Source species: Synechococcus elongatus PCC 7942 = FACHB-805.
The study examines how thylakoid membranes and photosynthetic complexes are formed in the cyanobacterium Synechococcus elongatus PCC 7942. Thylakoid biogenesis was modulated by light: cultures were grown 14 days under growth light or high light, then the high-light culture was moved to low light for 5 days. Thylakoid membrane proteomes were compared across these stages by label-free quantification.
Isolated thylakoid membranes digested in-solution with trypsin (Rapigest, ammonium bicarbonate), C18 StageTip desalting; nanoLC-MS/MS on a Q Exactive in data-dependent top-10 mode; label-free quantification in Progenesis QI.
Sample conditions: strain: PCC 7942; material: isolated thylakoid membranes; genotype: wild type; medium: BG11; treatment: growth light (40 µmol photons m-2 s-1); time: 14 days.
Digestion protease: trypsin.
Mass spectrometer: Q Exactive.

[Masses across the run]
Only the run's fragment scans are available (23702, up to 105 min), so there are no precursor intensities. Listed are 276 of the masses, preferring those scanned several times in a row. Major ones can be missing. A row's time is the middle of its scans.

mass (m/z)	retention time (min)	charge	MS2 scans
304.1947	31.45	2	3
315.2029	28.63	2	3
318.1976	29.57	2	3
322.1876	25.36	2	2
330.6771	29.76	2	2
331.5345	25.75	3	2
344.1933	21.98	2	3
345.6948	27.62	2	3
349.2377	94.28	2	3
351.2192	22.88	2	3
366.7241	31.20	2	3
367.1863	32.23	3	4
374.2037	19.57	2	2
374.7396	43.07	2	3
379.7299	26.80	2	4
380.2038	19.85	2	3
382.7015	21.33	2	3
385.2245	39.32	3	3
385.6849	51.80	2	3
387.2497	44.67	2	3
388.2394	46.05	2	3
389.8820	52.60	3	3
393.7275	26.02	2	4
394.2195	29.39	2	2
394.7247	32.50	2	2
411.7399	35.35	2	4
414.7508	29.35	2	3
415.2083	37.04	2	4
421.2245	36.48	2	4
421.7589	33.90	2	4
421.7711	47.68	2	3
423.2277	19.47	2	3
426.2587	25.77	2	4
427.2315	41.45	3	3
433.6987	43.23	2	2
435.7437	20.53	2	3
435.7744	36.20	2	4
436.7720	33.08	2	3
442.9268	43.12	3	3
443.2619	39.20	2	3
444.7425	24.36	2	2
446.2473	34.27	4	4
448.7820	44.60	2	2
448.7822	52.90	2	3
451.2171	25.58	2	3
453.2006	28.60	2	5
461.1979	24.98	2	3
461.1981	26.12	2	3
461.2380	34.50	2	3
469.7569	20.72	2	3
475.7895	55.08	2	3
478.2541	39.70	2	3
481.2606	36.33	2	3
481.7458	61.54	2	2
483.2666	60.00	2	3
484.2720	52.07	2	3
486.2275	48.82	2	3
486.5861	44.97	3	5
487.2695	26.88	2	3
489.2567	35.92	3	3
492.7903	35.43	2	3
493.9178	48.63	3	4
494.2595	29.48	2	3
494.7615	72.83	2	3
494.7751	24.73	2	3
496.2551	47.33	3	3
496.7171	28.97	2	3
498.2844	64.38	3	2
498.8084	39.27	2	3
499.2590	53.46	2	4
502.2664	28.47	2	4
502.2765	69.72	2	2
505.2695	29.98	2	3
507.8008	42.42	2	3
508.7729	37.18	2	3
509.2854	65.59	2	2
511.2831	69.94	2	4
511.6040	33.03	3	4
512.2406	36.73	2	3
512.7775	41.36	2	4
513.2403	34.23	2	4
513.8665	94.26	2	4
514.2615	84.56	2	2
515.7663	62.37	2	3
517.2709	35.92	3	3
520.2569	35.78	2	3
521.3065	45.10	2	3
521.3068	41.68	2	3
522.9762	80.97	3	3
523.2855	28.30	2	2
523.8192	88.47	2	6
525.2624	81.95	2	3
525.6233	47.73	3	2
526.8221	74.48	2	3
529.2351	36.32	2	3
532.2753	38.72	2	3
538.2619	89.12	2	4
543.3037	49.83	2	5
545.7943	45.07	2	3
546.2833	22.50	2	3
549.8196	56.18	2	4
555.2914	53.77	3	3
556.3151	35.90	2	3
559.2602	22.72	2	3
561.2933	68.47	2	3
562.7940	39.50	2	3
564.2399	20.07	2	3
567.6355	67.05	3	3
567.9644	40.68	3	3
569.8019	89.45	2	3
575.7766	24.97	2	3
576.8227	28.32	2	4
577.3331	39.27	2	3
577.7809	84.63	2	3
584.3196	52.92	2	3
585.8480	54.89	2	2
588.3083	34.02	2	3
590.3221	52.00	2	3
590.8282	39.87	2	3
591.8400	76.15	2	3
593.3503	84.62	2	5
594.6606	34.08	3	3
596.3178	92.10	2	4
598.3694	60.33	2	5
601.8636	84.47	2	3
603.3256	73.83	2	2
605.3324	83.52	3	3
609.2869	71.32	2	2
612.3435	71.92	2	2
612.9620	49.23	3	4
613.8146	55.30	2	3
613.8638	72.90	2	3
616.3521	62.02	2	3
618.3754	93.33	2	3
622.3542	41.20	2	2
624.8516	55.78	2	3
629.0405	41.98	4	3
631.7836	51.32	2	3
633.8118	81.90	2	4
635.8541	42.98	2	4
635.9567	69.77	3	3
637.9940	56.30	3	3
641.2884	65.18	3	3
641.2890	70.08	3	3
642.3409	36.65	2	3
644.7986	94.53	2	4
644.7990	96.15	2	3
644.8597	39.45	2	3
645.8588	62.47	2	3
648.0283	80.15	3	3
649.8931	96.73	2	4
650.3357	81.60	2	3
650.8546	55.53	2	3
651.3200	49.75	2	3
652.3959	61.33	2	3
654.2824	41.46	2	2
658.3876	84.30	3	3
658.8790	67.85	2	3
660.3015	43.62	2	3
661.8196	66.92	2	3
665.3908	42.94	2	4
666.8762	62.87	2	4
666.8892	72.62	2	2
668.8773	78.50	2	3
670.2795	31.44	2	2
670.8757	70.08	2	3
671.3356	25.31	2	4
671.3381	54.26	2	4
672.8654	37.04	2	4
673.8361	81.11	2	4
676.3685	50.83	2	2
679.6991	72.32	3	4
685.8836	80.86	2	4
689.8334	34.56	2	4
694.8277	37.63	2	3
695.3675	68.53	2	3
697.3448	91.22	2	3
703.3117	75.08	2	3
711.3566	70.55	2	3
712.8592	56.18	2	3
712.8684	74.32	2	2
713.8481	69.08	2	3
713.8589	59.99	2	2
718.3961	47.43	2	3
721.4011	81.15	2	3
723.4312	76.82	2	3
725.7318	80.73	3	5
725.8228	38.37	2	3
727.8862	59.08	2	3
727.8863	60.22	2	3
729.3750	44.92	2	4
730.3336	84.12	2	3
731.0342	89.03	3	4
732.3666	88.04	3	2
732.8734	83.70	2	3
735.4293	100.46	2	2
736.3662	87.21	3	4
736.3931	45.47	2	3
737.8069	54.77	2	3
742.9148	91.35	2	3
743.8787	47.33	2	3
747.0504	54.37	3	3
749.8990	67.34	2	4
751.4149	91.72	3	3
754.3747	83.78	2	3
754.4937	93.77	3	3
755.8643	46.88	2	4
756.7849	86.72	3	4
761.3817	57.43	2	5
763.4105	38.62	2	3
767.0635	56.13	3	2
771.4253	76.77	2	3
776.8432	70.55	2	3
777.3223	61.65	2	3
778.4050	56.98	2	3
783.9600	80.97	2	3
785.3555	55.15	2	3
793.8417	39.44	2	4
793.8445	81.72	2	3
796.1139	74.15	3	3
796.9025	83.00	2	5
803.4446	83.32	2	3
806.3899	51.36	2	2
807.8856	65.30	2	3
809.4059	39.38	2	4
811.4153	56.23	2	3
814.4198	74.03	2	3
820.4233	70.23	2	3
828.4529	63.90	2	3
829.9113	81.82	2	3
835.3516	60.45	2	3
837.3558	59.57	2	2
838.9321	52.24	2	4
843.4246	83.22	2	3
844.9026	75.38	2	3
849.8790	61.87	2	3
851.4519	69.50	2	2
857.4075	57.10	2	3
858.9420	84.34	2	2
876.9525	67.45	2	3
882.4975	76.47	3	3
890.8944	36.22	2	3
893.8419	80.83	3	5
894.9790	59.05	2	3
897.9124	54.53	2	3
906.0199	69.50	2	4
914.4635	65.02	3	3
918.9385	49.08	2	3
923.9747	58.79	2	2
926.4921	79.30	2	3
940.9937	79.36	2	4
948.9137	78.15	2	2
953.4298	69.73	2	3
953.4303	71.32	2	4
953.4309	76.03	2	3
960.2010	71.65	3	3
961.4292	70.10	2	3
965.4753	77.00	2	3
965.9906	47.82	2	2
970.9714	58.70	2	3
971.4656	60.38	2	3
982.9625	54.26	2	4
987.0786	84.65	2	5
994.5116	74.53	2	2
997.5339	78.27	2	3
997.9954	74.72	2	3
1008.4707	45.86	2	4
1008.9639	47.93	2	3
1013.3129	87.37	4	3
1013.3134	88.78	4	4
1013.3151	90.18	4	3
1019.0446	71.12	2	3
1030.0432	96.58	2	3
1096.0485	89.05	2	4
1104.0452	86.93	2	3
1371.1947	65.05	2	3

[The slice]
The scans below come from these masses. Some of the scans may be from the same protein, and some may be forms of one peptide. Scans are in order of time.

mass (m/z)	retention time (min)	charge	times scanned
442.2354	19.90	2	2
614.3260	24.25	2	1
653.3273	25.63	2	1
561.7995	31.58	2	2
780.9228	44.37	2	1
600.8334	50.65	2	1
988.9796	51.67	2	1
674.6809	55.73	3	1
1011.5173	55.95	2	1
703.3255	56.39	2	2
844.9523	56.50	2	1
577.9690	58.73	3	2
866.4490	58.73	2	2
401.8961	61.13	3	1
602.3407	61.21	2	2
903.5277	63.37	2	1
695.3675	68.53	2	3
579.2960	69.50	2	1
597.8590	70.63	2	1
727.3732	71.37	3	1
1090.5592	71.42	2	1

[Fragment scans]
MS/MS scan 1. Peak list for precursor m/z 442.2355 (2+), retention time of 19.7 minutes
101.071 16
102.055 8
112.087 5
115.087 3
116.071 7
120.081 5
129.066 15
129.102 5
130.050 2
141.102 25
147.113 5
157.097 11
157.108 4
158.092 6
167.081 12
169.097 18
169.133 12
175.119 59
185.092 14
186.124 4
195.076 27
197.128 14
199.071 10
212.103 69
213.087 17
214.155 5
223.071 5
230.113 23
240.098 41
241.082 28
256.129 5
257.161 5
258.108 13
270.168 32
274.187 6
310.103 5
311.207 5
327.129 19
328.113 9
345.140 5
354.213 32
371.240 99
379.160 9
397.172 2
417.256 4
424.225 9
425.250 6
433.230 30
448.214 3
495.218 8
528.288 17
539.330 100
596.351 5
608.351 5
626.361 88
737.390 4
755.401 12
Labelled peaks:
y1 +R 175.12
y2 +V 274.19
y3 +P 371.24
y5 +PA 539.33
y5^2 270.17
y6 +S 626.36
y7 +E 755.40
b2 +QE 258.11
b3 +S 345.14
y1-H2O 157.11
y1-NH3 158.09
y2-NH3 257.16
y3-NH3 354.21
y4-NH3 425.25
y6-H2O 608.35
y7-H2O 737.39
b2-H2O 240.10
b2-NH3 241.08
b3-H2O 327.13
b3-NH3 328.11
b5-H2O 495.22
a1 101.07
a2 230.11
precursor-H2O^2 433.23
PA-CO internal 141.10
SP-CO internal 157.10
SP-H2O internal 167.08
PA internal 169.10
PV-CO internal 169.13
SP internal 185.09
PV internal 197.13
SPA internal 256.13
E immonium 102.06
R-NH3 immonium 112.09
Putative peptide: QESPAPVR
Match probability: 99%
From: DUF1400 domain-containing protein (Synpcc7942_0834, Q31Q04)

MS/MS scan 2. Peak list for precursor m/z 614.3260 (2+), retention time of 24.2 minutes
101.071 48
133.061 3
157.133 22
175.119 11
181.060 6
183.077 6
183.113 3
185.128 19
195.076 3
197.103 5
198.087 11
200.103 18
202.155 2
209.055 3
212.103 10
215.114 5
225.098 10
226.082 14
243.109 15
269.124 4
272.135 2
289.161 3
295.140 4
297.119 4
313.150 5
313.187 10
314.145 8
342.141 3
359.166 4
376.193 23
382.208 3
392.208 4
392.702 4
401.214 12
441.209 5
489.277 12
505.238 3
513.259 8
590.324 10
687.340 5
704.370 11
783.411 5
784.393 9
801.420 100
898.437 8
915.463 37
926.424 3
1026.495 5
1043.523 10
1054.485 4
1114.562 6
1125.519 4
Labelled peaks:
y1 +R 175.12
y2 +N 289.16
y3 +S 376.19
y4 +L 489.28
y5 +T 590.32
y6 +N 704.37
y7 +P 801.42
y7^2 401.21
y8 +N 915.46
y9 +Q 1043.52
y10 +A 1114.56
b2 +IA 185.13
b3 +Q 313.19
y2-NH3 272.14
y3-NH3 359.17
y6-NH3 687.34
y7-H2O 783.41
y7-NH3 784.39
y7-H2O^2 392.21
y7-NH3^2 392.70
y8-NH3 898.44
y9-NH3 1026.50
y9-H2O^2 513.26
a2 157.13
AQ internal 200.10
NP internal 212.10
QN-CO internal 215.11
QN internal 243.11
PNT-H2O internal 295.14
PNT internal 313.15
AQN internal 314.15
Q immonium 101.07
Putative peptide: IAQNPNTLSNR
Match probability: 99%
From: DUF1400 domain-containing protein (Synpcc7942_0834, Q31Q04)

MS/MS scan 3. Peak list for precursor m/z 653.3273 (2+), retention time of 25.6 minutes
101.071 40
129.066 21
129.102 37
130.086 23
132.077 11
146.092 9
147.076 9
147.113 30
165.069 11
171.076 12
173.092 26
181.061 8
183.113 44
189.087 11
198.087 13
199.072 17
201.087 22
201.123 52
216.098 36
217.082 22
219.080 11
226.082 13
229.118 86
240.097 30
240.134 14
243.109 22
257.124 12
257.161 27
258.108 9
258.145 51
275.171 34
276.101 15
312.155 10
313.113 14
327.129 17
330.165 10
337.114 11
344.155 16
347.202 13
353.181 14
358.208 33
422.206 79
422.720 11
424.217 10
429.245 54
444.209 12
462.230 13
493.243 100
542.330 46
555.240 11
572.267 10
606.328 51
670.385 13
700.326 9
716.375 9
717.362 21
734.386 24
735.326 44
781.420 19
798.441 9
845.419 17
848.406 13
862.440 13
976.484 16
Labelled peaks:
y1 +K 147.11
y2 +Q 275.17
y3 +M(ox) 422.21
y4 +A 493.24
y5 +L 606.33
y6 +Q 734.39
y7 +Q 862.44
y8 +N 976.48
b2 +LD 229.12
b3 +T 330.17
b4 +N 444.21
b5 +Q 572.27
b6 +Q 700.33
y1-H2O 129.10
y1-NH3 130.09
y2-H2O 257.16
y2-NH3 258.15
y3-CH4SO 358.21
y4-CH4SO 429.25
y5-CH4SO 542.33
y6-CH4SO 670.39
y6-NH3 717.36
y7-CH4SO 798.44
y7-NH3 845.42
b3-H2O 312.16
b5-NH3 555.24
a2 201.12
DT-CO internal 189.09
TN-H2O internal 198.09
DT-H2O internal 199.07
TN internal 216.10
DT internal 217.08
AM(ox) internal 219.08
NQ internal 243.11
QQ internal 257.12
M(ox)Q internal 276.10
TNQ internal 344.16
Q immonium 101.07
Putative peptide: LDTNQQLAM(ox)QK
Match probability: 99%
From: DUF1400 domain-containing protein (Synpcc7942_0834, Q31Q04)

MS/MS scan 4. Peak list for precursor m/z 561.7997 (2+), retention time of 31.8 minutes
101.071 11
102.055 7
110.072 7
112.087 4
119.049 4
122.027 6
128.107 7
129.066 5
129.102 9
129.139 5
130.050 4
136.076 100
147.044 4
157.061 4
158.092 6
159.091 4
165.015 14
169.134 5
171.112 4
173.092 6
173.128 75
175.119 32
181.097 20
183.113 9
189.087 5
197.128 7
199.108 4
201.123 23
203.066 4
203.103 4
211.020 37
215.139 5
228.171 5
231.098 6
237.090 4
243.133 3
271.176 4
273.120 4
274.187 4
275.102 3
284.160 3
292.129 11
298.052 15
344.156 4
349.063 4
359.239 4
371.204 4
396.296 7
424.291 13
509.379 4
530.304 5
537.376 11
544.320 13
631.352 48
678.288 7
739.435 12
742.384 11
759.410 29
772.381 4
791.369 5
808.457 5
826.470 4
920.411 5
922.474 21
Labelled peaks:
y1 +R 175.12
y3 +AI 359.24
y5 +GQ 544.32
y6 +S 631.35
y7 +Q 759.41
y8 +Y 922.47
b2 +SL 201.12
y1-NH3 158.09
y2-NH3 271.18
y7-NH3 742.38
y7-H2O^2 371.20
b2-H2O 183.11
a2 173.13
QSG internal 273.12
YQ internal 292.13
SGQA internal 344.16
Q immonium 101.07
R-NH3 immonium 112.09
Y immonium 136.08
Putative peptide: SLYQSGQAIR
Match probability: 95%
From: Putative glucose-6-phosphate 1-epimerase (Synpcc7942_0846, Q31PZ2)

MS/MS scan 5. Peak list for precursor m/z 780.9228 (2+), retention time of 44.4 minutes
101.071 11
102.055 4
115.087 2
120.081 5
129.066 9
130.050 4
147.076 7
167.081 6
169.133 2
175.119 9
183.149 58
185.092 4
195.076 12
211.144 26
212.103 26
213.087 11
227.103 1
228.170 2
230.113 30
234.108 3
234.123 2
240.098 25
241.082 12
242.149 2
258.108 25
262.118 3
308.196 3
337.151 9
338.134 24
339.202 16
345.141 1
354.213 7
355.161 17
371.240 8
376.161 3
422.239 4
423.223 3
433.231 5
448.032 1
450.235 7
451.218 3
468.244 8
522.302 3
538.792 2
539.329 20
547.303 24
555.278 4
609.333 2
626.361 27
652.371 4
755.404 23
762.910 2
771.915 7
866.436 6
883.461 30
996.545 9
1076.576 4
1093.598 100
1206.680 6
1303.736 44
Compared with scan 1, the neutral mass is about 677.37 Da heavier. Shared peaks include scan 1's b2, y1, y3, y5, y6 and y7.
Labelled peaks:
y1 +R 175.12
y3 +PV 371.24
y5 +PA 539.33
y6 +S 626.36
y7 +E 755.40
y8 +Q 883.46
y9 +L 996.55
y10 +P 1093.60
y10^2 547.30
y11 +L 1206.68
y12 +P 1303.74
y12^2 652.37
b2 +QE 258.11
b3 +P 355.16
b4 +L 468.24
y3-NH3 354.21
y5-NH3 522.30
y6-NH3 609.33
y8-NH3 866.44
y8-H2O^2 433.23
y10-NH3 1076.58
y10-NH3^2 538.79
b2-H2O 240.10
b2-NH3 241.08
b3-H2O 337.15
b3-NH3 338.13
b4-H2O 450.24
b4-NH3 451.22
a1 101.07
a2 230.11
precursor-H2O^2 771.92
SP-H2O internal 167.08
PL-CO internal 183.15
SP internal 185.09
PL internal 211.14
EP internal 227.10
LQ internal 242.15
PLP internal 308.20
PLQ internal 339.20
QES internal 345.14
PLQES internal 555.28
E immonium 102.06
Putative peptide: QEPLPLQESPAPVR
Match probability: 99%
From: DUF1400 domain-containing protein (Synpcc7942_0834, Q31Q04)

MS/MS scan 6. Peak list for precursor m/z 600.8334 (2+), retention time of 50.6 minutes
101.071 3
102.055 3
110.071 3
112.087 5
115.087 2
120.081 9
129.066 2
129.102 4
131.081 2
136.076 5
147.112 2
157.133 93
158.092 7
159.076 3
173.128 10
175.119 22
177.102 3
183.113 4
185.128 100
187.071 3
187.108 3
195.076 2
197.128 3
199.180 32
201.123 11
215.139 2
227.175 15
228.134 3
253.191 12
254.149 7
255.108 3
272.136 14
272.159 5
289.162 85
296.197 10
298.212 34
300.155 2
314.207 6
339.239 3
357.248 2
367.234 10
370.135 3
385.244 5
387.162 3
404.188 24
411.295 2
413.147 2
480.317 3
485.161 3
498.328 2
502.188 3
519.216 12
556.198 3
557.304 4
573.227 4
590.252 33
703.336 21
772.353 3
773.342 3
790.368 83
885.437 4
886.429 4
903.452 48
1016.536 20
Labelled peaks:
y1 +R 175.12
y2 +N 289.16
y3 +D 404.19
y4 +D 519.22
y5 +A 590.25
y6 +L 703.34
y7 +S 790.37
y8 +L 903.45
y9 +I 1016.54
b2 +AI 185.13
b3 +I 298.21
b4 +L 411.30
b5 +S 498.33
y1-NH3 158.09
y2-NH3 272.14
y3-NH3 387.16
y4-NH3 502.19
y5-NH3 573.23
y7-H2O 772.35
y7-NH3 773.34
y8-H2O 885.44
y8-NH3 886.43
b5-H2O 480.32
a2 157.13
AD-CO internal 159.08
LS-CO internal 173.13
LS-H2O internal 183.11
AD internal 187.07
II-CO internal 199.18
LS internal 201.12
II internal 227.18
SLA-H2O internal 254.15
SLA internal 272.16
ILS-H2O internal 296.20
LAD internal 300.16
ILS internal 314.21
LSLA internal 385.24
R-NH3 immonium 112.09
Putative peptide: AIILSLADDNR
Match probability: 99%
From: DUF1400 domain-containing protein (Synpcc7942_0834, Q31Q04)

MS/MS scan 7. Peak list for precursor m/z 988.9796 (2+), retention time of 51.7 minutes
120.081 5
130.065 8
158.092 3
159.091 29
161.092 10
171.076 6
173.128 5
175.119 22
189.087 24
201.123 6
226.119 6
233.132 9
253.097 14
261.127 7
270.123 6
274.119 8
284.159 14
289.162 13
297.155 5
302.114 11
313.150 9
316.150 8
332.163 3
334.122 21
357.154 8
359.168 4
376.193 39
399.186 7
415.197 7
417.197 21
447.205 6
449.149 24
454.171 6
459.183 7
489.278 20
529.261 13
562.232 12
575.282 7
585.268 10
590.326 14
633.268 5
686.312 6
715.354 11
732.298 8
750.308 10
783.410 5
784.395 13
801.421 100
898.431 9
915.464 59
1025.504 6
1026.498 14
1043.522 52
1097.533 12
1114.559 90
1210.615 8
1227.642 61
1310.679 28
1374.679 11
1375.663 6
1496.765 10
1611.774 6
Compared with scan 2, this peptide measures about 749.31 Da heavier. The peaks in common include that scan's y2, y3, y4, y5, y7, y8, y9 and y10.
Labelled peaks:
y1 +R 175.12
y2 +N 289.16
y3 +S 376.19
y4 +L 489.28
y5 +T 590.33
y7 +PN 801.42
y8 +N 915.46
y9 +Q 1043.52
y10 +A 1114.56
y11 +I 1227.64
y12 +M(ox) 1374.68
b2 +TS 189.09
b4 +ID 417.20
b6 +WM(ox) 750.31
y1-NH3 158.09
y3-NH3 359.17
y7-H2O 783.41
y7-NH3 784.40
y8-NH3 898.43
y9-H2O 1025.50
y9-NH3 1026.50
y10-NH3 1097.53
y11-NH3 1210.62
y12-CH4SO 1310.68
y13-CH4SO 1496.77
b2-H2O 171.08
b3-H2O 284.16
b4-H2O 399.19
b5-H2O 585.27
b6-CH4SO 686.31
b6-H2O 732.30
a2 161.09
SI-CO internal 173.13
SI internal 201.12
M(ox)I-CO internal 233.13
M(ox)I internal 261.13
DW-CO internal 274.12
DW internal 302.11
PNT internal 313.15
SID internal 316.15
M(ox)IA internal 332.16
WM(ox) internal 334.12
IDW internal 415.20
WM(ox)I internal 447.21
DWM(ox) internal 449.15
IDWM(ox) internal 562.23
W immonium 159.09
Putative peptide: TSIDWM(ox)IAQNPNTLSNR
Match probability: 99%
From: DUF1400 domain-containing protein (Synpcc7942_0834, Q31Q04)

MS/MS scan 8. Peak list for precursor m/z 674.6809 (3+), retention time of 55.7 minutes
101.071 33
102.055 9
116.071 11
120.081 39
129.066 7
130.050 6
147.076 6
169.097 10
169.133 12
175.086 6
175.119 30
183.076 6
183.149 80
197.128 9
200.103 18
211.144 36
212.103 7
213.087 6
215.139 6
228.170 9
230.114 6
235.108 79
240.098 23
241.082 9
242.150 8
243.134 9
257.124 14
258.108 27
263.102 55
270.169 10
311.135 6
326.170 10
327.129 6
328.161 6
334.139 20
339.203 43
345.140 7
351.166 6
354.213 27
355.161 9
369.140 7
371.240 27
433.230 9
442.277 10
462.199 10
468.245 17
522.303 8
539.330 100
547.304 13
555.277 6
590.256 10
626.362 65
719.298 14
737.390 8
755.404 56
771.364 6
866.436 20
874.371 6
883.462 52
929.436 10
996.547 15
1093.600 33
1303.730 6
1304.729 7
Compared with scan 5, the neutral mass is about 461.19 Da heavier. Recurring here: scan 5's y5, y6, y7, y8, y9, y10, y10^2 and y12. Moved by the same mass: scan 5's b2 to 719.30 (b6 here), b4 to 929.44 (b8 here).
Labelled peaks:
y1 +R 175.12
y3 +PV 371.24
y4 +A 442.28
y5 +P 539.33
y5^2 270.17
y6 +S 626.36
y7 +E 755.40
y8 +Q 883.46
y9 +L 996.55
y10 +P 1093.60
y10^2 547.30
y12 +PL 1303.73
b2 +DF 263.10
b3 +A 334.14
b4 +Q 462.20
b5 +Q 590.26
b6 +E 719.30
b8 +PL 929.44
y3-NH3 354.21
y5-NH3 522.30
y7-H2O 737.39
y8-NH3 866.44
y8-H2O^2 433.23
a2 235.11
PA internal 169.10
PV-CO internal 169.13
PL-CO internal 183.15
PV internal 197.13
AQ internal 200.10
PL internal 211.14
QE-CO internal 230.11
QE-H2O internal 240.10
LQ internal 242.15
QQ internal 257.12
QE internal 258.11
QES-H2O internal 327.13
AQQ internal 328.16
PLQ internal 339.20
QES internal 345.14
QEP internal 355.16
QEPL internal 468.25
PLQES internal 555.28
Q immonium 101.07
E immonium 102.06
F immonium 120.08
y12+i 1304.73
Putative peptide: DFAQQEPLPLQESPAPVR
Match probability: 99%
From: DUF1400 domain-containing protein (Synpcc7942_0834, Q31Q04)

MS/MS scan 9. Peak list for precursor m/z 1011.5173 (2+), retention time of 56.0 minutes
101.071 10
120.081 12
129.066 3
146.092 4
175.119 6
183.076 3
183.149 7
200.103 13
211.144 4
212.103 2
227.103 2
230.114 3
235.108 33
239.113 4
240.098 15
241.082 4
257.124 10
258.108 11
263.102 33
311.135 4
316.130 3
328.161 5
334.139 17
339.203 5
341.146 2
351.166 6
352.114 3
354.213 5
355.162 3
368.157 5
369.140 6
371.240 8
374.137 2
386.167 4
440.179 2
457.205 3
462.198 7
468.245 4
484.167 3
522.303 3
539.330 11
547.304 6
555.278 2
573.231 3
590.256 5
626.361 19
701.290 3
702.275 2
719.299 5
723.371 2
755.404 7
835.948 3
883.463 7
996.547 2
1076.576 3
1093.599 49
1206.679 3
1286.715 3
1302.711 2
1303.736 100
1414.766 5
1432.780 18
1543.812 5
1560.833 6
The same neutral mass as scan 8, at another charge and at about the same time. Shared peaks include scan 8's y5, y6, y7, y8, y9, y10, y10^2 and y12.
Labelled peaks:
y1 +R 175.12
y3 +PV 371.24
y5 +PA 539.33
y6 +S 626.36
y7 +E 755.40
y8 +Q 883.46
y9 +L 996.55
y10 +P 1093.60
y10^2 547.30
y11 +L 1206.68
y12 +P 1303.74
y13 +E 1432.78
y14 +Q 1560.83
b2 +DF 263.10
b3 +A 334.14
b4 +Q 462.20
b5 +Q 590.26
b6 +E 719.30
y3-NH3 354.21
y5-NH3 522.30
y10-NH3 1076.58
y12-NH3 1286.72
y13-H2O 1414.77
y14-NH3 1543.81
y15-H2O^2 835.95
b3-H2O 316.13
b5-NH3 573.23
b6-H2O 701.29
b6-NH3 702.28
a2 235.11
PL-CO internal 183.15
AQ internal 200.10
PL internal 211.14
EP internal 227.10
QE-CO internal 230.11
QE-H2O internal 240.10
QQ internal 257.12
QE internal 258.11
AQQ internal 328.16
PLQ internal 339.20
QEP internal 355.16
QQE-H2O internal 368.16
QQE internal 386.17
AQQE internal 457.21
QEPL internal 468.25
PLQES internal 555.28
Q immonium 101.07
F immonium 120.08
Putative peptide: DFAQQEPLPLQESPAPVR
Match probability: 99%
From: DUF1400 domain-containing protein (Synpcc7942_0834, Q31Q04)

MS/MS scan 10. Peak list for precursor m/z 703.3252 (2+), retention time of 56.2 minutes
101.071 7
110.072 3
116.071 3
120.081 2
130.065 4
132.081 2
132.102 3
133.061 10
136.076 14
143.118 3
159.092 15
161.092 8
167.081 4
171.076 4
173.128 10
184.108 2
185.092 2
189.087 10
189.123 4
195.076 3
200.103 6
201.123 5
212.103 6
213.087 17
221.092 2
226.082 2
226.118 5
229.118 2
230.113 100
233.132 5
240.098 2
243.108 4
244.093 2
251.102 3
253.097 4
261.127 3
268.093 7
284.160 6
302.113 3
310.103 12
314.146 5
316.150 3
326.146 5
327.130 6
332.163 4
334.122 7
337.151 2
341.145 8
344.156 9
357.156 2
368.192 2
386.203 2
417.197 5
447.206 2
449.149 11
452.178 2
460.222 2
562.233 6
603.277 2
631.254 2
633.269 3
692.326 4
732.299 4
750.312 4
Relative to scan 7, this peptide measures about 571.31 Da lighter. The peaks in common include scan 7's b2, b4 and b6. Shifted by that mass: scan 7's y7 to 230.11 (y2 here), y8 to 344.16 (y3 here).
Labelled peaks:
y1 +N 133.06
y2 +P 230.11
y3 +N 344.16
b2 +TS 189.09
b4 +ID 417.20
b5 +W 603.28
b6 +M(ox) 750.31
y2-H2O 212.10
y2-NH3 213.09
y3-H2O 326.15
y3-NH3 327.13
b2-H2O 171.08
b3-H2O 284.16
b6-H2O 732.30
a2 161.09
SI-CO internal 173.13
AQ internal 200.10
SI internal 201.12
ID internal 229.12
M(ox)I-CO internal 233.13
QN internal 243.11
M(ox)I internal 261.13
DW internal 302.11
AQN internal 314.15
SID internal 316.15
M(ox)IA internal 332.16
WM(ox) internal 334.12
WM(ox)I internal 447.21
DWM(ox) internal 449.15
M(ox)IAQ internal 460.22
IDWM(ox) internal 562.23
Q immonium 101.07
W immonium 159.09
Putative peptide: TSIDWM(ox)IAQNPN
Match probability: 99%
From: DUF1400 domain-containing protein (Synpcc7942_0834, Q31Q04)

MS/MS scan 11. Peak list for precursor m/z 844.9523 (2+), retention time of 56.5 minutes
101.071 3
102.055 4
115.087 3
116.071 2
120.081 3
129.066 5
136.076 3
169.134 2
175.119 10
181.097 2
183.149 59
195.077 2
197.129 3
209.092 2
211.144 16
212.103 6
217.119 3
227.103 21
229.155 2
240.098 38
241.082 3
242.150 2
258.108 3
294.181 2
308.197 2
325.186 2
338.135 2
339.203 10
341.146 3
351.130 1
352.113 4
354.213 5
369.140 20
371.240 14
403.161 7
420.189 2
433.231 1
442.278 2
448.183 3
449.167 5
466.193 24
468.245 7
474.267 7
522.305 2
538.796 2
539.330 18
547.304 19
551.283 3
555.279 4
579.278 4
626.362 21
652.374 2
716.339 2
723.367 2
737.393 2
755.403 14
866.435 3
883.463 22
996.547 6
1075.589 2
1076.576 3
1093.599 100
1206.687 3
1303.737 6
Against scan 5, the neutral mass is about 128.06 Da heavier. Recurring here: scan 5's y7, y8, y9, y10, y10^2, y11, y12 and y12^2.
Labelled peaks:
y1 +R 175.12
y3 +PV 371.24
y4 +A 442.28
y5 +P 539.33
y6 +S 626.36
y7 +E 755.40
y8 +Q 883.46
y9 +L 996.55
y10 +P 1093.60
y10^2 547.30
y11 +L 1206.69
y12 +P 1303.74
y12^2 652.37
y3-NH3 354.21
y5-NH3 522.31
y7-H2O 737.39
y8-NH3 866.44
y8-H2O^2 433.23
y10-H2O 1075.59
y10-NH3 1076.58
b2-NH3 240.10
b3-NH3 369.14
b4-NH3 466.19
b5-NH3 579.28
a1 101.07
PV-CO internal 169.13
PL-CO internal 183.15
PV internal 197.13
EP-H2O internal 209.09
PL internal 211.14
EP internal 227.10
LQ internal 242.15
QE internal 258.11
PLP internal 308.20
PLQ internal 339.20
QEPL internal 468.25
PLQES internal 555.28
E immonium 102.06
Putative peptide: QQEPLPLQESPAPVR
Match probability: 95%
From: DUF1400 domain-containing protein (Synpcc7942_0834, Q31Q04)

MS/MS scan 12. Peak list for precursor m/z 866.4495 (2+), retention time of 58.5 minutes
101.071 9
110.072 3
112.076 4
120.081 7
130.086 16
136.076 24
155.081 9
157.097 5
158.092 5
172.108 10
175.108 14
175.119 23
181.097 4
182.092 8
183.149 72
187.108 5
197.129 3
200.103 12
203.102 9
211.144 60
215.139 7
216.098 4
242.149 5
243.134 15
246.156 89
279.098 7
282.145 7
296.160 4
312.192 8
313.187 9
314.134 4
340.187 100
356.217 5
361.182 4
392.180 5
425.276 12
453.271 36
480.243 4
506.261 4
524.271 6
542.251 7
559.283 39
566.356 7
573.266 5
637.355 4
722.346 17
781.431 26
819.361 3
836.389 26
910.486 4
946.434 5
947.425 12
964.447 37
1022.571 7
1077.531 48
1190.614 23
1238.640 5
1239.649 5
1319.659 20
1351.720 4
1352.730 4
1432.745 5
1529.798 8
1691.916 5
Labelled peaks:
y1 +R 175.12
y2 +A 246.16
y3 +D 361.18
y5 +PT 559.28
y6 +Y 722.35
y7 +N 836.39
y8 +Q 964.45
y9 +I 1077.53
y10 +I 1190.61
y11 +E 1319.66
y12 +L 1432.75
y13 +P 1529.80
b2 +TT 203.10
y1-NH3 158.09
y5-NH3 542.25
y7-NH3 819.36
y8-H2O 946.43
y8-NH3 947.43
b3-H2O 282.15
b5-H2O 524.27
b6-H2O 637.36
a2 175.11
PL-CO internal 183.15
PL internal 211.14
LE-CO internal 215.14
IQ internal 242.15
LE internal 243.13
TPL internal 312.19
PTD internal 314.13
PLE internal 340.19
LEI internal 356.22
PLEI internal 453.27
PLEII internal 566.36
Q immonium 101.07
Y immonium 136.08
Putative peptide: TTPLEIIQNYPTDAR
Match probability: 99%
From: DUF1400 domain-containing protein (Synpcc7942_0834, Q31Q04)

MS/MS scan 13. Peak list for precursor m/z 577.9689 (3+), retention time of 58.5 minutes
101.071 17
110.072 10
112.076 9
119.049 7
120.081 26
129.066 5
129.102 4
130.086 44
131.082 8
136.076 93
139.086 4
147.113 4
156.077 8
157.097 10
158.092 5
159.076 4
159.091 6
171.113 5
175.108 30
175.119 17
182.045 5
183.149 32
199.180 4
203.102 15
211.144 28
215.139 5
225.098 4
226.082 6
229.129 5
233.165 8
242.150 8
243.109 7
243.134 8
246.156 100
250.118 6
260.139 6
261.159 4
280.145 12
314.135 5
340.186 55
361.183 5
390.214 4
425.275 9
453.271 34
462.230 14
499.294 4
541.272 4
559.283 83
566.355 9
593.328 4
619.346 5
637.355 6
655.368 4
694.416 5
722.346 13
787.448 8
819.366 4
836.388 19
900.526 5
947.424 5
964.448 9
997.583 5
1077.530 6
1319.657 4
The same neutral mass as scan 12, at another charge and at about the same time. Shared peaks include scan 12's y2, y3, y5, y6, y7, y8, y9 and y11.
Labelled peaks:
y1 +R 175.12
y2 +A 246.16
y3 +D 361.18
y4 +T 462.23
y5 +P 559.28
y5^2 280.15
y6 +Y 722.35
y7 +N 836.39
y8 +Q 964.45
y9 +I 1077.53
y11 +EI 1319.66
b2 +TT 203.10
b6 655.37
y1-NH3 158.09
y2-NH3 229.13
y5-H2O 541.27
y7-NH3 819.37
y8-NH3 947.42
b6-H2O 637.36
a2 175.11
PL-CO internal 183.15
PL internal 211.14
LE-CO internal 215.14
IQ internal 242.15
QN internal 243.11
LE internal 243.13
PTD internal 314.14
PLE internal 340.19
PLEI internal 453.27
PLEII internal 566.36
PLEIIQ internal 694.42
Q immonium 101.07
Y immonium 136.08
Putative peptide: TTPLEIIQNYPTDAR
Match probability: 99%
From: DUF1400 domain-containing protein (Synpcc7942_0834, Q31Q04)

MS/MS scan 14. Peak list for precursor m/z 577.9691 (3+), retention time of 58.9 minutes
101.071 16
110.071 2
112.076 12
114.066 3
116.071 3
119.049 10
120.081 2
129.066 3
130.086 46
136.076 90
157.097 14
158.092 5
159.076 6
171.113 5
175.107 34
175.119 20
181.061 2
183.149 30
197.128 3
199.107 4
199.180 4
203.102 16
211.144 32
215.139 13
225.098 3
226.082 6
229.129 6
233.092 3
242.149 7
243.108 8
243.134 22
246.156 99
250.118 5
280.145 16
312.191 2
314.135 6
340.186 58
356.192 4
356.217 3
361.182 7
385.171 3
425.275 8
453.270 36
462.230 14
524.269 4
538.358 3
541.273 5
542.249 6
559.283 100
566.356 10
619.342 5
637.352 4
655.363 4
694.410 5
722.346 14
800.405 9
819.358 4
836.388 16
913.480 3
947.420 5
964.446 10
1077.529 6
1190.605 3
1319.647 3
Same precursor as scan 13 and at about the same time. The peaks in common include that scan's y4, y5, y5^2, y6, y7, y8, y9 and y11.
Labelled peaks:
y1 +R 175.12
y2 +A 246.16
y3 +D 361.18
y4 +T 462.23
y5 +P 559.28
y5^2 280.15
y6 +Y 722.35
y7 +N 836.39
y8 +Q 964.45
y9 +I 1077.53
y10 +I 1190.61
y11 +E 1319.65
b2 +TT 203.10
b6 655.36
y1-NH3 158.09
y2-NH3 229.13
y5-H2O 541.27
y7-NH3 819.36
y8-NH3 947.42
b5-H2O 524.27
b6-H2O 637.35
a2 175.11
TP-CO internal 171.11
PL-CO internal 183.15
TP internal 199.11
PL internal 211.14
LE-CO internal 215.14
IQ internal 242.15
QN internal 243.11
LE internal 243.13
TPL internal 312.19
PTD internal 314.14
PLE internal 340.19
IQN internal 356.19
LEI internal 356.22
PTDA internal 385.17
PLEI internal 453.27
PLEII internal 566.36
PLEIIQ internal 694.41
Q immonium 101.07
Y immonium 136.08
Putative peptide: TTPLEIIQNYPTDAR
Match probability: 99%
From: DUF1400 domain-containing protein (Synpcc7942_0834, Q31Q04)

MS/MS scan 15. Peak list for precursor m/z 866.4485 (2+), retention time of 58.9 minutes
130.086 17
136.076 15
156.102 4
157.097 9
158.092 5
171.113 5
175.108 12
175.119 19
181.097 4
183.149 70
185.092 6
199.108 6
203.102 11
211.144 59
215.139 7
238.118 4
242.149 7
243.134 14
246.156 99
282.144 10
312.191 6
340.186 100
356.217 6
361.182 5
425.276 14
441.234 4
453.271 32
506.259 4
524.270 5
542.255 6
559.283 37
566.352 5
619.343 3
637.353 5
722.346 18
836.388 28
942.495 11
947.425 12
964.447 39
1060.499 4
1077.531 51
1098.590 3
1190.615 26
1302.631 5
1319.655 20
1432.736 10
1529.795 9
Same precursor as scan 12 and at about the same time. The peaks in common include that scan's y6, y7, y8, y9, y10, y11, y12 and y13.
Labelled peaks:
y1 +R 175.12
y2 +A 246.16
y3 +D 361.18
y5 +PT 559.28
y6 +Y 722.35
y7 +N 836.39
y8 +Q 964.45
y9 +I 1077.53
y10 +I 1190.62
y11 +E 1319.66
y12 +L 1432.74
y13 +P 1529.80
b2 +TT 203.10
y1-NH3 158.09
y5-NH3 542.26
y8-NH3 947.43
y9-NH3 1060.50
y11-NH3 1302.63
b2-H2O 185.09
b3-H2O 282.14
b5-H2O 524.27
b6-H2O 637.35
a2 175.11
TP-CO internal 171.11
TP-H2O internal 181.10
PL-CO internal 183.15
TP internal 199.11
PL internal 211.14
LE-CO internal 215.14
IQ internal 242.15
LE internal 243.13
TPL internal 312.19
PLE internal 340.19
LEI internal 356.22
TPLE internal 441.23
PLEI internal 453.27
PLEII internal 566.35
Y immonium 136.08
Putative peptide: TTPLEIIQNYPTDAR
Match probability: 99%
From: DUF1400 domain-containing protein (Synpcc7942_0834, Q31Q04)

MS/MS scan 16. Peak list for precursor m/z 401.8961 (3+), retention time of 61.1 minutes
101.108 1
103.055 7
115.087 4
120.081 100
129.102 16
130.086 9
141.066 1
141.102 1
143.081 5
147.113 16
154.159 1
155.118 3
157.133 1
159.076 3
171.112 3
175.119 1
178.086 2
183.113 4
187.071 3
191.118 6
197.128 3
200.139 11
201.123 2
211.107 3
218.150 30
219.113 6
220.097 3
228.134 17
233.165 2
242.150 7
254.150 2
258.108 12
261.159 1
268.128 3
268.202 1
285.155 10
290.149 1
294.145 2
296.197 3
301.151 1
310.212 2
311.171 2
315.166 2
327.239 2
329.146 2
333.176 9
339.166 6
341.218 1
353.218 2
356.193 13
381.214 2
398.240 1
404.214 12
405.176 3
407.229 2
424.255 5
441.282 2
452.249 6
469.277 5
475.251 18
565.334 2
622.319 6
Labelled peaks:
y1 +K 147.11
y2 +A 218.15
y3 +D 333.18
y4 +A 404.21
y5 +A 475.25
y6 +F 622.32
b2 +IN 228.13
b3 +L 341.22
b4 +G 398.24
b5 +A 469.28
y1-H2O 129.10
y1-NH3 130.09
y2-NH3 201.12
y3-H2O 315.17
b2-NH3 211.11
b4-NH3 381.21
b5-NH3 452.25
b6-NH3 565.33
a2 200.14
a5 441.28
AA-CO internal 115.09
AA internal 143.08
AD-CO internal 159.08
LG internal 171.11
AD internal 187.07
FA-CO internal 191.12
FA internal 219.11
LF-CO internal 233.17
LGA internal 242.15
AAD internal 258.11
LF internal 261.16
NLG internal 285.16
FAA internal 290.15
AADA internal 329.15
NLGA internal 356.19
FAAD internal 405.18
K immonium 101.11
F immonium 120.08
Putative peptide: INLGALFAADAK
Match probability: 99%
From: DUF1400 domain-containing protein (Synpcc7942_0834, Q31Q04)

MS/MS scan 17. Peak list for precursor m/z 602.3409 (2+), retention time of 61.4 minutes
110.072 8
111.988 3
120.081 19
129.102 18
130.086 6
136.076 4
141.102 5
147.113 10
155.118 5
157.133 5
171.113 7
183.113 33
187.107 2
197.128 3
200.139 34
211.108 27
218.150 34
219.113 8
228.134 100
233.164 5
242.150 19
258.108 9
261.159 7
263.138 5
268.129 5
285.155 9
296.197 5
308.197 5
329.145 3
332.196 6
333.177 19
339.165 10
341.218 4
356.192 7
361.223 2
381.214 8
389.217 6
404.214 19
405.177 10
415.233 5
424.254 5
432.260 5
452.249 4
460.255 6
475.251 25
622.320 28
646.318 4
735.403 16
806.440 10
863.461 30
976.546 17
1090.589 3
Same neutral mass as scan 16, at another charge and at about the same time. Recurring here: that scan's b2, b3, y1, y2, y3, y4, y5 and y6.
Labelled peaks:
y1 +K 147.11
y2 +A 218.15
y3 +D 333.18
y4 +A 404.21
y5 +A 475.25
y6 +F 622.32
y7 +L 735.40
y8 +A 806.44
y9 +G 863.46
y10 +L 976.55
y11 +N 1090.59
b2 +IN 228.13
b3 +L 341.22
y1-H2O 129.10
y1-NH3 130.09
b2-NH3 211.11
b4-NH3 381.21
b5-NH3 452.25
a2 200.14
LG internal 171.11
FA internal 219.11
LF-CO internal 233.16
LGA internal 242.15
AAD internal 258.11
LF internal 261.16
NLG internal 285.16
AADA internal 329.15
ALF internal 332.20
NLGA internal 356.19
GALF internal 389.22
FAAD internal 405.18
F immonium 120.08
Putative peptide: INLGALFAADAK
Match probability: 99%
From: DUF1400 domain-containing protein (Synpcc7942_0834, Q31Q04)

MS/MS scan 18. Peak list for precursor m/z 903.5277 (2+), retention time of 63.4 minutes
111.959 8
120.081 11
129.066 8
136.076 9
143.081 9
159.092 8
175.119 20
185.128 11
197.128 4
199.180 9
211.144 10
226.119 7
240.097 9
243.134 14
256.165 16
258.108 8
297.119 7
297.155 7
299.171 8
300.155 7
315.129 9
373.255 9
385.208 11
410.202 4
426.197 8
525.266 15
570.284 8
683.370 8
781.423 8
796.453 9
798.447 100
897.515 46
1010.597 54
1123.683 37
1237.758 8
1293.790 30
Labelled peaks:
y1 +R 175.12
y3 +VV 373.26
y8 798.45
y9 +V 897.52
y10 +L 1010.60
y11 +L 1123.68
y13 +GL 1293.79
b2 +AA 143.08
b3 +I 256.17
b4 +E 385.21
b6 +QG 570.28
b7 +L 683.37
b8 +L 796.45
y8-NH3 781.42
AG internal 129.07
AI internal 185.13
VP internal 197.13
PAG internal 226.12
EQ-H2O internal 240.10
IE internal 243.13
EQ internal 258.11
EQG-H2O internal 297.12
PAGA internal 297.16
QGL internal 299.17
AEV internal 300.16
EQG internal 315.13
PAGAE internal 426.20
PAGAEV internal 525.27
Putative peptide: AAIEQGLLLVPAGAEVVR
Match probability: 99%
From: Acetylornithine aminotransferase (argD, Q31PP6)

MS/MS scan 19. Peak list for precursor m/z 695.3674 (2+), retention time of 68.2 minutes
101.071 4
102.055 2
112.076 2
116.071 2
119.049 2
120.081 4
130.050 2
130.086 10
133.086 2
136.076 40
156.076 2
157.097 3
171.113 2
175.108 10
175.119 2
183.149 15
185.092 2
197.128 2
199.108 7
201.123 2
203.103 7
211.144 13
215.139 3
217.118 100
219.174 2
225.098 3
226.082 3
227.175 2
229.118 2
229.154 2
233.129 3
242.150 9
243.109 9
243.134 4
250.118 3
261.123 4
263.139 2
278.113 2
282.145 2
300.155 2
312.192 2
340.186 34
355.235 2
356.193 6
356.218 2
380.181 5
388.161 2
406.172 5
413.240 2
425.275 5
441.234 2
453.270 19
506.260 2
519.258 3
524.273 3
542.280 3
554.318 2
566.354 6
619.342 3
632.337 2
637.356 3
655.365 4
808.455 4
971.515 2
Relative to scan 15, the neutral mass is about 342.16 Da lighter. The peaks in common include scan 15's b2. Moved by the same mass: scan 15's y5 to 217.12 (y2 here), y6 to 380.18 (y3 here).
Labelled peaks:
y2 +PT 217.12
y3 +Y 380.18
b2 +TT 203.10
b3 +P 300.16
b4 +L 413.24
b5 +E 542.28
b6 +I 655.37
y1-H2O 102.06
y2-H2O 199.11
b2-H2O 185.09
b3-H2O 282.15
b5-H2O 524.27
b6-H2O 637.36
a2 175.11
PL-CO internal 183.15
PL internal 211.14
LE-CO internal 215.14
II internal 227.18
YP-CO internal 233.13
IQ internal 242.15
QN internal 243.11
LE internal 243.13
NY-CO internal 250.12
YP internal 261.12
NY internal 278.11
TPL internal 312.19
PLE internal 340.19
IIQ internal 355.24
IQN internal 356.19
LEI internal 356.22
QNY internal 406.17
TPLE internal 441.23
PLEI internal 453.27
IQNY internal 519.26
PLEII internal 566.35
Q immonium 101.07
Y immonium 136.08
Putative peptide: TTPLEIIQNYPT
Match probability: 99%
From: DUF1400 domain-containing protein (Synpcc7942_0834, Q31Q04)

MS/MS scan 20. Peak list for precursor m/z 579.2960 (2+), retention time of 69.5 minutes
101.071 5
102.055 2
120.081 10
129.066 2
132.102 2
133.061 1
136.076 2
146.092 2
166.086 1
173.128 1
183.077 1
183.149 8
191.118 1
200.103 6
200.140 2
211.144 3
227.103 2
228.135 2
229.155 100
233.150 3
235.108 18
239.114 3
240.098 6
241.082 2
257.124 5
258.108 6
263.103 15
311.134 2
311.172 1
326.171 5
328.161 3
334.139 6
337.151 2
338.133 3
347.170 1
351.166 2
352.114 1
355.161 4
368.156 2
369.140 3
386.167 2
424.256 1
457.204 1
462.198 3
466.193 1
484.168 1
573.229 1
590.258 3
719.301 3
Compared with scan 9, the neutral mass is about 864.44 Da lighter. Shared peaks include that scan's b2, b3, b4, b5 and b6. Moved by the same mass: that scan's y9 to 132.10 (y1 here), y10 to 229.16 (y2 here).
Labelled peaks:
y1 +L 132.10
y2 +P 229.16
b2 +DF 263.10
b3 +A 334.14
b4 +Q 462.20
b5 +Q 590.26
b6 +E 719.30
y2-H2O 211.14
b5-NH3 573.23
a2 235.11
AQ internal 200.10
EP internal 227.10
QE-H2O internal 240.10
QQ internal 257.12
QE internal 258.11
AQQ internal 328.16
QEP-H2O internal 337.15
FAQ internal 347.17
QEP internal 355.16
QQE-H2O internal 368.16
QQE internal 386.17
AQQE internal 457.20
Q immonium 101.07
E immonium 102.06
F immonium 120.08
Putative peptide: DFAQQEPLPL
Match probability: 99%
From: DUF1400 domain-containing protein (Synpcc7942_0834, Q31Q04)

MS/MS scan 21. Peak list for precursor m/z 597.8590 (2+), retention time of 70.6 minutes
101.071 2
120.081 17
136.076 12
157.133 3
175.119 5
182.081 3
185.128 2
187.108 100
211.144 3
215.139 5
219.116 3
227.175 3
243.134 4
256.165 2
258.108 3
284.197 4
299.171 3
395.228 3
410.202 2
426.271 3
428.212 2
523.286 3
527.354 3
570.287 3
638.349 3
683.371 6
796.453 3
Compared with scan 18, this peptide measures about 611.34 Da lighter. Shared peaks include that scan's b3, b6, b7 and b8. Moved by the same mass: that scan's y8 to 187.11 (y2 here).
Labelled peaks:
y2 +PA 187.11
b3 +AAI 256.17
b6 +EQG 570.29
b7 +L 683.37
b8 +L 796.45
AI-CO internal 157.13
AI internal 185.13
IE-CO internal 215.14
LL internal 227.18
IE internal 243.13
EQ internal 258.11
GLL internal 284.20
QGL internal 299.17
IEQG internal 428.21
Q immonium 101.07
Putative peptide: AAIEQGLLLVPA
Match probability: 80%
Not ruled out: another sequence or form (confidence 20%)
From: Acetylornithine aminotransferase (argD, Q31PP6), if the peptide is right

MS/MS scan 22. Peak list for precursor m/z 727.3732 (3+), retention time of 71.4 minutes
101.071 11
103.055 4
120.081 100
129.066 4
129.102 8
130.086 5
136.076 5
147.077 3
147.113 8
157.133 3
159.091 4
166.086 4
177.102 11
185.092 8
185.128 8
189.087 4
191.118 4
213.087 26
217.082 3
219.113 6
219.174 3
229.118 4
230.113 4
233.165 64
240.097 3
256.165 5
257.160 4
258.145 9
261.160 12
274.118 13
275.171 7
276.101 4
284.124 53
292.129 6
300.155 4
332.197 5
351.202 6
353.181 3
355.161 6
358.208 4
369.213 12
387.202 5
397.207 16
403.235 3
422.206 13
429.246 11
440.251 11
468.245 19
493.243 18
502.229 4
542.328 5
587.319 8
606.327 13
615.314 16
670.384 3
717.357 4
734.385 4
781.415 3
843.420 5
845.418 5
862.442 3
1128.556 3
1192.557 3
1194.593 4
Relative to scan 3, the neutral mass is about 874.46 Da heavier. The peaks in common include that scan's y1, y2, y3, y4, y5, y6 and y7.
Labelled peaks:
y1 +K 147.11
y2 +Q 275.17
y3 +M(ox) 422.21
y4 +A 493.24
y5 +L 606.33
y6 +Q 734.39
y7 +Q 862.44
y10 +DTN 1192.56
b2 +FI 261.16
b3 +P 358.21
y1-H2O 129.10
y1-NH3 130.09
y2-H2O 257.16
y2-NH3 258.15
y4-CH4SO 429.25
y5-CH4SO 542.33
y6-CH4SO 670.38
y6-NH3 717.36
y7-NH3 845.42
y10-CH4SO 1128.56
a2 233.17
AL-CO internal 157.13
PD-CO internal 185.09
AL internal 185.13
DT-CO internal 189.09
AF-CO internal 191.12
PD internal 213.09
DT internal 217.08
AF internal 219.11
LD internal 229.12
ALA internal 256.17
M(ox)Q internal 276.10
PDA internal 284.12
DAL internal 300.16
LAF internal 332.20
IPDA internal 397.21
ALAF internal 403.24
PDALA internal 468.25
PDALAF internal 615.31
Q immonium 101.07
F immonium 120.08
Putative peptide: FIPDALAFLDTNQQLAM(ox)QK
Match probability: 98%
From: DUF1400 domain-containing protein (Synpcc7942_0834, Q31Q04)

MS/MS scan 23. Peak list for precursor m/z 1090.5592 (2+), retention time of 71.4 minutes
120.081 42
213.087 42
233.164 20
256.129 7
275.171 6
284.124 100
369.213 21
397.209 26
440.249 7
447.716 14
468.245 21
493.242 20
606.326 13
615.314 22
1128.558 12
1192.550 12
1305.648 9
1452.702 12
Same neutral mass as scan 22, in a different charge state and at about the same time. Recurring here: that scan's y2, y4, y5 and y10.
Labelled peaks:
y2 +QK 275.17
y4 +AM(ox) 493.24
y5 +L 606.33
y10 1192.55
y11 +L 1305.65
y12 +F 1452.70
y10-CH4SO 1128.56
a2 233.16
PDA internal 284.12
IPDA internal 397.21
PDALA internal 468.25
PDALAF internal 615.31
F immonium 120.08
Putative peptide: FIPDALAFLDTNQQLAM(ox)QK
Match probability: 90%
From: DUF1400 domain-containing protein (Synpcc7942_0834, Q31Q04)

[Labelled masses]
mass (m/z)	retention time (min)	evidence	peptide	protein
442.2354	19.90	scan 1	QESPAPVR	DUF1400 domain-containing protein (Q31Q04)
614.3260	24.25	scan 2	IAQNPNTLSNR	DUF1400 domain-containing protein (Q31Q04)
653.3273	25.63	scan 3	LDTNQQLAM(ox)QK	DUF1400 domain-containing protein (Q31Q04)
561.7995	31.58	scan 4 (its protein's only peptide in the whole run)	SLYQSGQAIR	Putative glucose-6-phosphate 1-epimerase (Q31PZ2) (rests on one peptide)
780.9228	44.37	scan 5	QEPLPLQESPAPVR	DUF1400 domain-containing protein (Q31Q04)
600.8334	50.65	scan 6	AIILSLADDNR	DUF1400 domain-containing protein (Q31Q04)
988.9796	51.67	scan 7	TSIDWM(ox)IAQNPNTLSNR	DUF1400 domain-containing protein (Q31Q04)
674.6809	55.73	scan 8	DFAQQEPLPLQESPAPVR	DUF1400 domain-containing protein (Q31Q04)
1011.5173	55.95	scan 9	DFAQQEPLPLQESPAPVR	DUF1400 domain-containing protein (Q31Q04)
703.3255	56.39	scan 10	TSIDWM(ox)IAQNPN	DUF1400 domain-containing protein (Q31Q04)
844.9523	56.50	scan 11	QQEPLPLQESPAPVR	DUF1400 domain-containing protein (Q31Q04)
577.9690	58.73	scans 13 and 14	TTPLEIIQNYPTDAR	DUF1400 domain-containing protein (Q31Q04)
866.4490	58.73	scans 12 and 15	TTPLEIIQNYPTDAR	DUF1400 domain-containing protein (Q31Q04)
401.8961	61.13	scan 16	INLGALFAADAK	DUF1400 domain-containing protein (Q31Q04)
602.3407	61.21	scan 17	INLGALFAADAK	DUF1400 domain-containing protein (Q31Q04)
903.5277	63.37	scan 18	AAIEQGLLLVPAGAEVVR	argD
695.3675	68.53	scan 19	TTPLEIIQNYPT	DUF1400 domain-containing protein (Q31Q04)
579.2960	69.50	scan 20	DFAQQEPLPL	DUF1400 domain-containing protein (Q31Q04)
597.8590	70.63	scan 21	AAIEQGLLLVPA (uncertain)	argD, if the peptide is right
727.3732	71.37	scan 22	FIPDALAFLDTNQQLAM(ox)QK	DUF1400 domain-containing protein (Q31Q04)
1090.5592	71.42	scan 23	FIPDALAFLDTNQQLAM(ox)QK	DUF1400 domain-containing protein (Q31Q04)

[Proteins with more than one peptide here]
- Scans 1, 2, 3, 5, 6, 7, 8, 9, 10, 11, 12, 13, 14, 15, 16, 17, 19, 20, 22 and 23: 14 peptides of DUF1400 domain-containing protein (Synpcc7942_0834, Q31Q04). These scans cover residues 123-214 of its 217 residues.